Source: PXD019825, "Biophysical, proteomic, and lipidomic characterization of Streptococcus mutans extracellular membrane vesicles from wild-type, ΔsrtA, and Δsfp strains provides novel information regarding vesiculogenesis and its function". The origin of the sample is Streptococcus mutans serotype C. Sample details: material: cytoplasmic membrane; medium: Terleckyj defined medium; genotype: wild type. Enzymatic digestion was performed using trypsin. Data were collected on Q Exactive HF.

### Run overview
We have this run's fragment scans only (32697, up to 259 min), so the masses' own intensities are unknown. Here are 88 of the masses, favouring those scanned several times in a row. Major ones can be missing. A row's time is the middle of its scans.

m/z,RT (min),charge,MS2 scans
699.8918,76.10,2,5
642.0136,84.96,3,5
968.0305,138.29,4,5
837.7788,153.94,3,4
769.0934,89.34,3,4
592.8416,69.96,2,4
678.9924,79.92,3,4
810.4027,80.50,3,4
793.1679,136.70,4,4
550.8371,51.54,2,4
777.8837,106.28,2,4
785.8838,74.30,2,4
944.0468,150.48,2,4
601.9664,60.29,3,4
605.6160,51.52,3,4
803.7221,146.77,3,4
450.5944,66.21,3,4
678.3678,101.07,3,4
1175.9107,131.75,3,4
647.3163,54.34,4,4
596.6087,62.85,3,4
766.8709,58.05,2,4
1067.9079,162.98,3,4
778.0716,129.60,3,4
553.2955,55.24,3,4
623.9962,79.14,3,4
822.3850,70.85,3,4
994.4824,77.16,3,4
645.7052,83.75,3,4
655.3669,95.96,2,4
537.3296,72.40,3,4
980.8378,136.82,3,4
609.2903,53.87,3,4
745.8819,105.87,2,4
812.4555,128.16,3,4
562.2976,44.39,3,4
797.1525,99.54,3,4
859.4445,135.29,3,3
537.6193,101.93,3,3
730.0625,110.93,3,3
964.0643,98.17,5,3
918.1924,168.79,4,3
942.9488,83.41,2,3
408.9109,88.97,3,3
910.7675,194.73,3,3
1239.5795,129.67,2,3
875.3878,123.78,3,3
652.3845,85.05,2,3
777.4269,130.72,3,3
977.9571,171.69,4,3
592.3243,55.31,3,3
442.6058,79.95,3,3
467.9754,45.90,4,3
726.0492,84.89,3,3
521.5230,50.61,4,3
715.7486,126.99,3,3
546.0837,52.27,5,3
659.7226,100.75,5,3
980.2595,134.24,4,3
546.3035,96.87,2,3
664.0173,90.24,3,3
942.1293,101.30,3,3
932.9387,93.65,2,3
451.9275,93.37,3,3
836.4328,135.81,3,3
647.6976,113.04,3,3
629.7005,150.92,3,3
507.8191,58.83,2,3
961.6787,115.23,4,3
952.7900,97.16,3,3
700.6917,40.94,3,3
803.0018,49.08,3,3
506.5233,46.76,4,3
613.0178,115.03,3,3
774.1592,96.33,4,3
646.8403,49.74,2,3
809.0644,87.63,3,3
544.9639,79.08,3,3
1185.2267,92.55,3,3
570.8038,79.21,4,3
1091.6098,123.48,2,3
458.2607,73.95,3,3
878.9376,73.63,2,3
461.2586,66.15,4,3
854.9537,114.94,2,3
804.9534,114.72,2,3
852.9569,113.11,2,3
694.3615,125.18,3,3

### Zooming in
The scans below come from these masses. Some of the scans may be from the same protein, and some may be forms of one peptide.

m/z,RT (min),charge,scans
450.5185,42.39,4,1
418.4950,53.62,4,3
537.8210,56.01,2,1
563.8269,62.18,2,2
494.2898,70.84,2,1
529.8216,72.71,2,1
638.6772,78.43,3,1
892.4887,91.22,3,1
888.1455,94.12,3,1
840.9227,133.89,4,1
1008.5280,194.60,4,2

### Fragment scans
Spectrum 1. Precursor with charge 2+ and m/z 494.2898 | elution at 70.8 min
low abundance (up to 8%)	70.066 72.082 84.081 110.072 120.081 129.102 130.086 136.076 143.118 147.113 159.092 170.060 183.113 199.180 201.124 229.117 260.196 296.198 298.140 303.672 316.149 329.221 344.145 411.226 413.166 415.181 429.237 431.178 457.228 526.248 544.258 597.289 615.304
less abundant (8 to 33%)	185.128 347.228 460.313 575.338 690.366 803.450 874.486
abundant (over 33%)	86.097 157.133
Peak annotations: 147.113 = y1+ +K, 260.196 = y2+ +L, 347.228 = y3+ +S, 460.313 = y4+ +I, 575.338 = y5+ +D, 690.366 = y6+ +D, 803.450 = y7+ +L, 874.486 = y8+ +A, 185.128 = b2+ +LA, 129.102 = y1-H2O+, 130.086 = y1-NH3+, 329.221 = y3-H2O+, 429.237 = y8-NH3++, 157.133 = a2+, 183.113 = IS-H2O internal, 201.124 = IS internal, 229.117 = LD internal, 298.140 = DIS-H2O internal, 316.149 = DIS internal, 344.145 = LDD internal, 415.181 = ALDD internal, 431.178 = DDIS internal, 457.228 = LDDI internal, 84.081 = immonium K-NH3, 86.097 = immonium L/I
Leading candidate: LALDDISLK
Probability: 99%

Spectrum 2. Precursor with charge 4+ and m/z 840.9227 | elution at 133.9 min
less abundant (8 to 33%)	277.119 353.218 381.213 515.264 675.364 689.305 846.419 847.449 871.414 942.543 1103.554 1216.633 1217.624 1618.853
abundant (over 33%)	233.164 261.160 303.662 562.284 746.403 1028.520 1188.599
Peak annotations: 562.284 = y5+, 675.364 = y6+ +I, 746.403 = y7+ +A, 1103.554 = y10+ +EDL, 1216.633 = y11+ +L, 261.160 = b2+ +LF, 233.164 = a2+, 277.119 = FE internal
Leading candidate: LFEDFYVDFDRQKAEQLLEDLAIAQSEK
Probability: 60%

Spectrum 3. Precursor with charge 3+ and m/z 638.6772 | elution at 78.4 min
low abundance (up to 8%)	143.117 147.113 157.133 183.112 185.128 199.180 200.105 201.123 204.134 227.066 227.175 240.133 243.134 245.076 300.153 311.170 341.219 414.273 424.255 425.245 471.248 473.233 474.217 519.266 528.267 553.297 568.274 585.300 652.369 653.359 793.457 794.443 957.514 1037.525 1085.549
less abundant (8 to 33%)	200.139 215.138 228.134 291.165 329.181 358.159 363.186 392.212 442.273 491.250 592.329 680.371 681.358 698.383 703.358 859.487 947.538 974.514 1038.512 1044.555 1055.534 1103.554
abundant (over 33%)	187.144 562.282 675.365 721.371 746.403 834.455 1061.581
Peak annotations: 147.113 = y1+ +K, 363.186 = y3+ +SE, 491.250 = y4+ +Q, 562.282 = y5+ +A, 675.365 = y6+ +I, 746.403 = y7+ +A, 859.487 = y8+ +L, 974.514 = y9+ +D, 1103.554 = y10+ +E, 585.300 = b5+, 698.383 = b6+ +L, 1055.534 = b9+ +LED, 528.267 = b9++, 473.233 = y4-H2O+, 474.217 = y4-NH3+, 329.181 = y6-H2O++, 1085.549 = y10-H2O+, 240.133 = b2-NH3+, 311.170 = b3-NH3+, 568.274 = b5-NH3+, 680.371 = b6-H2O+, 681.358 = b6-NH3+, 793.457 = b7-H2O+, 794.443 = b7-NH3+, 1037.525 = b9-H2O+, 1038.512 = b9-NH3+, 519.266 = b9-H2O++, 957.514 = precursor++, 157.133 = LA-CO internal, 185.128 = LA internal, 199.180 = LL-CO internal, 200.105 = AQ internal, 200.139 = KA internal, 227.066 = ED-H2O internal, 227.175 = LL internal, 243.134 = LE internal, 245.076 = ED internal, 300.153 = DLA internal, 358.159 = LED internal
Leading candidate: QKAEQLLEDLAIAQSEK
Probability: 99%
Another precursor seems to contribute: TLNLLETVTSGK, 2+, precursor 638.36. Ions: 204.134 = y2+, 215.138 = b2+, 291.165 = y3+, 392.212 = y4+, 592.329 = y6+, 721.371 = y7+, 834.455 = y8+, 947.538 = y9+, 1061.581 = y10+

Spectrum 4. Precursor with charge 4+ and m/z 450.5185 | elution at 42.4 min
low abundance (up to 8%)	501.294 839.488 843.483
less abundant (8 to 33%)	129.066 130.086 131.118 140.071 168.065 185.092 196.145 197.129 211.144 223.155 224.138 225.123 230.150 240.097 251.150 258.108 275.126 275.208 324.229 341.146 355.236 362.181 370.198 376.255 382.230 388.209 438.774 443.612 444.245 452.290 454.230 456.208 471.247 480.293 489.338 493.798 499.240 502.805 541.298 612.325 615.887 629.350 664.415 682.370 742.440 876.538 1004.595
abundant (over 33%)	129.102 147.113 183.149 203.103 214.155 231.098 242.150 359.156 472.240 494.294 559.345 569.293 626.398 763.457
Peak annotations: 147.113 = y1+ +K, 275.208 = y2+ +K, 376.255 = y3+ +T, 489.338 = y4+ +I, 626.398 = y5+ +H, 763.457 = y6+ +H, 382.230 = y6++, 876.538 = y7+ +L, 438.774 = y7++, 1004.595 = y8+ +Q, 502.805 = y8++, 559.345 = y9++ +L, 615.887 = y10++ +L, 664.415 = y11++ +P, 231.098 = b2+ +TE, 359.156 = b3+ +Q, 472.240 = b4+ +L, 569.293 = b5+ +P, 682.370 = b6+ +L, 129.102 = y1-H2O+, 130.086 = y1-NH3+, 493.798 = y8-H2O++, 494.294 = y8-NH3++, 341.146 = b3-H2O+, 454.230 = b4-H2O+, 203.103 = a2+, 444.245 = a4+, 541.298 = a5+, 183.149 = LP-CO internal, 211.144 = LP internal, 214.155 = QL-CO internal, 223.155 = LH-CO internal, 230.150 = TK internal, 240.097 = EQ-H2O internal, 242.150 = QL internal, 251.150 = LH internal, 258.108 = EQ internal, 275.126 = HH internal, 324.229 = LPL internal, 355.236 = LLQ internal, 388.209 = LHH internal, 452.290 = QLPL internal, 480.293 = HITK internal, 501.294 = LHHI internal
Leading candidate: TEQLPLLQLHHITKK
Probability: 99%

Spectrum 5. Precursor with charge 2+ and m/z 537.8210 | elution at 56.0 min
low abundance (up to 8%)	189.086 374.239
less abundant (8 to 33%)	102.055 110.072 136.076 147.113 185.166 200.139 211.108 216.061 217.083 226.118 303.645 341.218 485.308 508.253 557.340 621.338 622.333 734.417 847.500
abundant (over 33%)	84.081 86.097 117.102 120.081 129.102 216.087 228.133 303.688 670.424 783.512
Peak annotations: 508.253 = y4+, 621.338 = y5+ +L, 734.417 = y6+ +I, 847.500 = y7+ +L, 228.133 = b2+ +VQ, 341.218 = b3+ +L, 557.340 = y5-CH4SO+, 670.424 = y6-CH4SO+, 211.108 = b2-NH3+, 200.139 = a2+, 86.097 = immonium L/I
Leading candidate: VQLILVM(+15.99)SR
Probability: 99%

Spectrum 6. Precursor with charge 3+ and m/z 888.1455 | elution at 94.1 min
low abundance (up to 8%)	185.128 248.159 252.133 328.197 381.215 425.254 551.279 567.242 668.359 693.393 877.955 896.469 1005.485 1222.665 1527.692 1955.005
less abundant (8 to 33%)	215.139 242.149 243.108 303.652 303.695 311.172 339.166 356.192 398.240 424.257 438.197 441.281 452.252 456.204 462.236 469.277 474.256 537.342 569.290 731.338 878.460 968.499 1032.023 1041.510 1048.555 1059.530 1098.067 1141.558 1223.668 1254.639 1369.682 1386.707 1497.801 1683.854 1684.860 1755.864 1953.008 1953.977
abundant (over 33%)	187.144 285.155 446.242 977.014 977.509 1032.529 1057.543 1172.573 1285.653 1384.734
Peak annotations: 248.159 = y2+ +TK, 474.256 = y4+ +PE, 731.338 = y6+ +PC(+57.02), 1057.543 = y9+ +GLR, 1172.573 = y10+ +N(+0.98), 1285.653 = y11+ +I, 1384.734 = y12+ +V, 1497.801 = y13+ +I, 1683.854 = y15+ +GE, 877.955 = y16++ +A, 1953.008 = y18+ +PT, 977.014 = y18++, 185.128 = b2+ +LA, 356.192 = b4+ +NG, 469.277 = b5+ +L, 968.499 = y18-NH3++, 1032.023 = y19-H2O++, 1032.529 = y19-NH3++, 339.166 = b4-NH3+, 452.252 = b5-NH3+, 693.393 = b7-NH3+, 328.197 = a4+, 441.281 = a5+, 242.149 = LQ internal, 243.108 = ANG internal, 285.155 = NGL internal, 398.240 = NGLL internal, 569.290 = PTAGEI internal, 878.460 = y16++ M+1, 977.509 = y18++ M+1, 1684.860 = y15+ M+1
Leading candidate: LANGLLQPTAGEIVIN(+0.98)GLRPC(+57.02)PETK
Probability: 98%

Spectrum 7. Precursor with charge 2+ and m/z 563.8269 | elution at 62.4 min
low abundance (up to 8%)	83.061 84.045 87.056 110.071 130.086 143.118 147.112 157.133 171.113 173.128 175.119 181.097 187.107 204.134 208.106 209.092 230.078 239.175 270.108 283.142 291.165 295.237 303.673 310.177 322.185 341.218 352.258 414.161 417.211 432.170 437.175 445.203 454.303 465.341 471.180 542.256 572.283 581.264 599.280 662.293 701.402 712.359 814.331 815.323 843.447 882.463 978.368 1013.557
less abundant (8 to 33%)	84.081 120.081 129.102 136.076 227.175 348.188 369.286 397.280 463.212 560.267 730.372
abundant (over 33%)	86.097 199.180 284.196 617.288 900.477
Peak annotations: 147.112 = y1+ +K, 204.134 = y2+ +G, 291.165 = y3+ +S, 348.188 = y4+ +G, 463.212 = y5+ +N(+0.98), 560.267 = y6+ +P, 617.288 = y7+ +G, 730.372 = y8+ +L, 843.447 = y9+ +L, 900.477 = y10+ +G, 1013.557 = y11+ +I, 227.175 = b2+ +II, 284.196 = b3+ +G, 397.280 = b4+ +L, 129.102 = y1-H2O+, 130.086 = y1-NH3+, 187.107 = y2-NH3+, 445.203 = y5-H2O+, 542.256 = y6-H2O+, 599.280 = y7-H2O+, 712.359 = y8-H2O+, 882.463 = y10-H2O+, 199.180 = a2+, 369.286 = a4+, 143.118 = IG-CO internal, 171.113 = IG internal, 270.108 = GPN(+0.98) internal, 341.218 = GLLG internal, 414.161 = PN(+0.98)GSG internal, 84.081 = immonium K-NH3, 86.097 = immonium L/I
Leading candidate: IIGLLGPN(+0.98)GSGK
Probability: 99%

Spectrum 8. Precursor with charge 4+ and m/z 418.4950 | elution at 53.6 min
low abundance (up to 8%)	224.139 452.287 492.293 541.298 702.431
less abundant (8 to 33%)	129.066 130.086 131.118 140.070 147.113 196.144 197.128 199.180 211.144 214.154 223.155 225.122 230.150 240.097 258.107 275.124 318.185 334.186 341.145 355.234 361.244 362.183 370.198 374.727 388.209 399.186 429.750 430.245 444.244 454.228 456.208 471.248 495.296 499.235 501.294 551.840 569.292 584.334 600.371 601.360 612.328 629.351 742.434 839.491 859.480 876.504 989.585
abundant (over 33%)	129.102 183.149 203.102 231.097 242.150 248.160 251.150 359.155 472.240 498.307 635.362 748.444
Relative to scan 4, this peptide measures about 128.09 Da lighter. The peaks in common include that scan's b2+, b3+, b4+, b5+ and y1+. Moved by the same mass, divided by the ion's charge: scan 4's y3+ to 248.160 (y2+ here), y4+ to 361.244 (y3+ here), y5+ to 498.307 (y4+ here), y6+ to 635.362 (y5+ here), y6++ to 318.185 (y5++ here).
Peak annotations: 147.113 = y1+ +K, 248.160 = y2+ +T, 361.244 = y3+ +I, 498.307 = y4+ +H, 635.362 = y5+ +H, 318.185 = y5++, 748.444 = y6+ +L, 374.727 = y6++, 876.504 = y7+ +Q, 989.585 = y8+ +L, 495.296 = y8++, 551.840 = y9++ +L, 600.371 = y10++ +P, 231.097 = b2+ +TE, 359.155 = b3+ +Q, 472.240 = b4+ +L, 569.292 = b5+ +P, 129.102 = y1-H2O+, 130.086 = y1-NH3+, 230.150 = y2-H2O+, 859.480 = y7-NH3+, 429.750 = y7-H2O++, 430.245 = y7-NH3++, 341.145 = b3-H2O+, 454.228 = b4-H2O+, 203.102 = a2+, 444.244 = a4+, 541.298 = a5+, 183.149 = LP-CO internal, 211.144 = LP internal, 214.154 = QL-CO internal, 223.155 = LH-CO internal, 240.097 = EQ-H2O internal, 242.150 = QL internal, 251.150 = LH internal, 258.107 = EQ internal, 275.124 = HH internal, 355.234 = LLQ internal, 388.209 = LHH internal, 452.287 = QLPL internal, 492.293 = LQLH internal, 501.294 = LHHI internal, 702.431 = PLLQLH internal
Leading candidate: TEQLPLLQLHHITK
Probability: 99%

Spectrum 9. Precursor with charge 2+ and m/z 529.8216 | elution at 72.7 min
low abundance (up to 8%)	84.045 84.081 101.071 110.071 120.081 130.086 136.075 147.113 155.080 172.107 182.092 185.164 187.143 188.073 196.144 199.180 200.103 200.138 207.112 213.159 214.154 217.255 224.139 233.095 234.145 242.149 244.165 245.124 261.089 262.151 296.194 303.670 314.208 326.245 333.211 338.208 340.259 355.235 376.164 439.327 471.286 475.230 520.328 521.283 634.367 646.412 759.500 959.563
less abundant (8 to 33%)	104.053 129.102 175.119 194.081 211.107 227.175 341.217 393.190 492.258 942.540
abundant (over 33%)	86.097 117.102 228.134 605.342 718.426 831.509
Against scan 5, this peptide measures about 16.00 Da lighter. The peaks in common include that scan's b2+ and b3+. Shifted by that mass: that scan's y4+ to 492.258, y5+ to 605.342, y6+ to 718.426, y7+ to 831.509.
Peak annotations: 175.119 = y1+ +R, 262.151 = y2+ +S, 393.190 = y3+ +M, 492.258 = y4+ +V, 605.342 = y5+ +L, 718.426 = y6+ +I, 831.509 = y7+ +L, 959.563 = y8+ +Q, 228.134 = b2+ +VQ, 341.217 = b3+ +L, 245.124 = y2-NH3+, 376.164 = y3-NH3+, 475.230 = y4-NH3+, 942.540 = y8-NH3+, 471.286 = y8-H2O++, 211.107 = b2-NH3+, 200.138 = a2+, 185.164 = LV-CO internal, 199.180 = LI-CO internal, 213.159 = LV internal, 214.154 = QL-CO internal, 227.175 = LI internal, 242.149 = QL internal, 326.245 = ILV internal, 340.259 = LIL internal, 355.235 = QLI internal, 439.327 = LILV internal, 84.045 = immonium Q-NH3, 86.097 = immonium L/I, 101.071 = immonium Q, 104.053 = immonium M
Leading candidate: VQLILVMSR
Probability: 99%

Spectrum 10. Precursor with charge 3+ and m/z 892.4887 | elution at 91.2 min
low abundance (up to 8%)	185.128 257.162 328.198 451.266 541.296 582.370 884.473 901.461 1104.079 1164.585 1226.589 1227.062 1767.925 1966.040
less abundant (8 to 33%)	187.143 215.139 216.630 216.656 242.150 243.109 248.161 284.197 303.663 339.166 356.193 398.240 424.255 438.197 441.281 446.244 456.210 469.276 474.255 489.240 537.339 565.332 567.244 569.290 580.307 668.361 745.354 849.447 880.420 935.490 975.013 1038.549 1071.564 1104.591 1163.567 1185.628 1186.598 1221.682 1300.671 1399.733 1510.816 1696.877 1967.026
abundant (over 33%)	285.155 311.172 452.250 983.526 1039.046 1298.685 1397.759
Against scan 6, the neutral mass is about 13.03 Da heavier. The peaks in common include that scan's b2+, b4+, b5+, y2+ and y4+. Moved by the same mass, divided by the ion's charge: scan 6's y11+ to 1298.685, y12+ to 1397.759, y13+ to 1510.816, y15+ to 1696.877, y16++ to 884.473.
Peak annotations: 248.161 = y2+ +TK, 474.255 = y4+ +PE, 745.354 = y6+ +PC(+71.04), 901.461 = y7+ +R, 1071.564 = y9+ +GL, 1298.685 = y11+ +IN, 1397.759 = y12+ +V, 1510.816 = y13+ +I, 1696.877 = y15+ +GE, 1767.925 = y16+ +A, 884.473 = y16++, 1966.040 = y18+ +PT, 983.526 = y18++, 1104.079 = y20++ +LQ, 185.128 = b2+ +LA, 356.193 = b4+ +NG, 469.276 = b5+ +L, 582.370 = b6+ +L, 975.013 = y18-NH3++, 1038.549 = y19-H2O++, 1039.046 = y19-NH3++, 339.166 = b4-NH3+, 451.266 = b5-H2O+, 452.250 = b5-NH3+, 565.332 = b6-NH3+, 328.198 = a4+, 441.281 = a5+, 242.150 = LQ internal, 243.109 = ANG internal, 284.197 = GLL internal, 285.155 = NGL internal, 398.240 = NGLL internal, 456.210 = PTAGE internal, 569.290 = PTAGEI internal
Leading candidate: LANGLLQPTAGEIVINGLRPC(+71.04)PETK
Probability: 70%

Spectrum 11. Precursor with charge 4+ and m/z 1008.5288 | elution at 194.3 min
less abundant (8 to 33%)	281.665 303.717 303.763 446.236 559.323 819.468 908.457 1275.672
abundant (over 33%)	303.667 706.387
Peak annotations: 446.236 = y4+, 559.323 = y5+ +I, 706.387 = y6+ +F, 819.468 = y7+ +I, 1275.672 = y11+
Leading candidate: TIINNYSEDASVLISTHLISDIEQVLDEVIFINQGK
Probability: 60%

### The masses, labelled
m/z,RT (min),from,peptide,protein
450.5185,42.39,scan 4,TEQLPLLQLHHITKK,ABC transporter ATP-binding protein (A0AAX1K3Q0)
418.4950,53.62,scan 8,TEQLPLLQLHHITK,ABC transporter ATP-binding protein (A0AAX1K3Q0)
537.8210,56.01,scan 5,VQLILVM(+15.99)SR,ABC transporter ATP-binding protein (A0AAX1K3Q0)
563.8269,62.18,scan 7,IIGLLGPN(+0.98)GSGK,ABC transporter ATP-binding protein (A0AAX1K3Q0)
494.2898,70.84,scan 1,LALDDISLK,ABC transporter ATP-binding protein (A0AAX1K3Q0)
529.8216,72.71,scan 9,VQLILVMSR,ABC transporter ATP-binding protein (A0AAX1K3Q0)
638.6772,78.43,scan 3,QKAEQLLEDLAIAQSEK,ABC transporter ATP-binding protein (A0AAX1K3Q0)
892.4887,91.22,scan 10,LANGLLQPTAGEIVINGLRPC(+71.04)PETK (uncertain),"ABC transporter ATP-binding protein (A0AAX1K3Q0), if the peptide is right"
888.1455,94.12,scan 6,LANGLLQPTAGEIVIN(+0.98)GLRPC(+57.02)PETK,ABC transporter ATP-binding protein (A0AAX1K3Q0)
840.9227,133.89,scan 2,LFEDFYVDFDRQKAEQLLEDLAIAQSEK (uncertain),"ABC transporter ATP-binding protein (A0AAX1K3Q0), if the peptide is right"
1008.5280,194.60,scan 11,TIINNYSEDASVLISTHLISDIEQVLDEVIFINQGK (uncertain),"ABC transporter ATP-binding protein (A0AAX1K3Q0), if the peptide is right"

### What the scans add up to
- Scans 1, 3, 4, 5, 6, 7, 8 and 9: 7 peptides of ABC transporter ATP-binding protein (IGS65_002335, A0AAX1K3Q0). These scans cover residues 2-16, 21-29, 35-46, 52-76, 111-127 and 139-147 of its 235 residues. Scans 2, 10 and 11 may belong here too.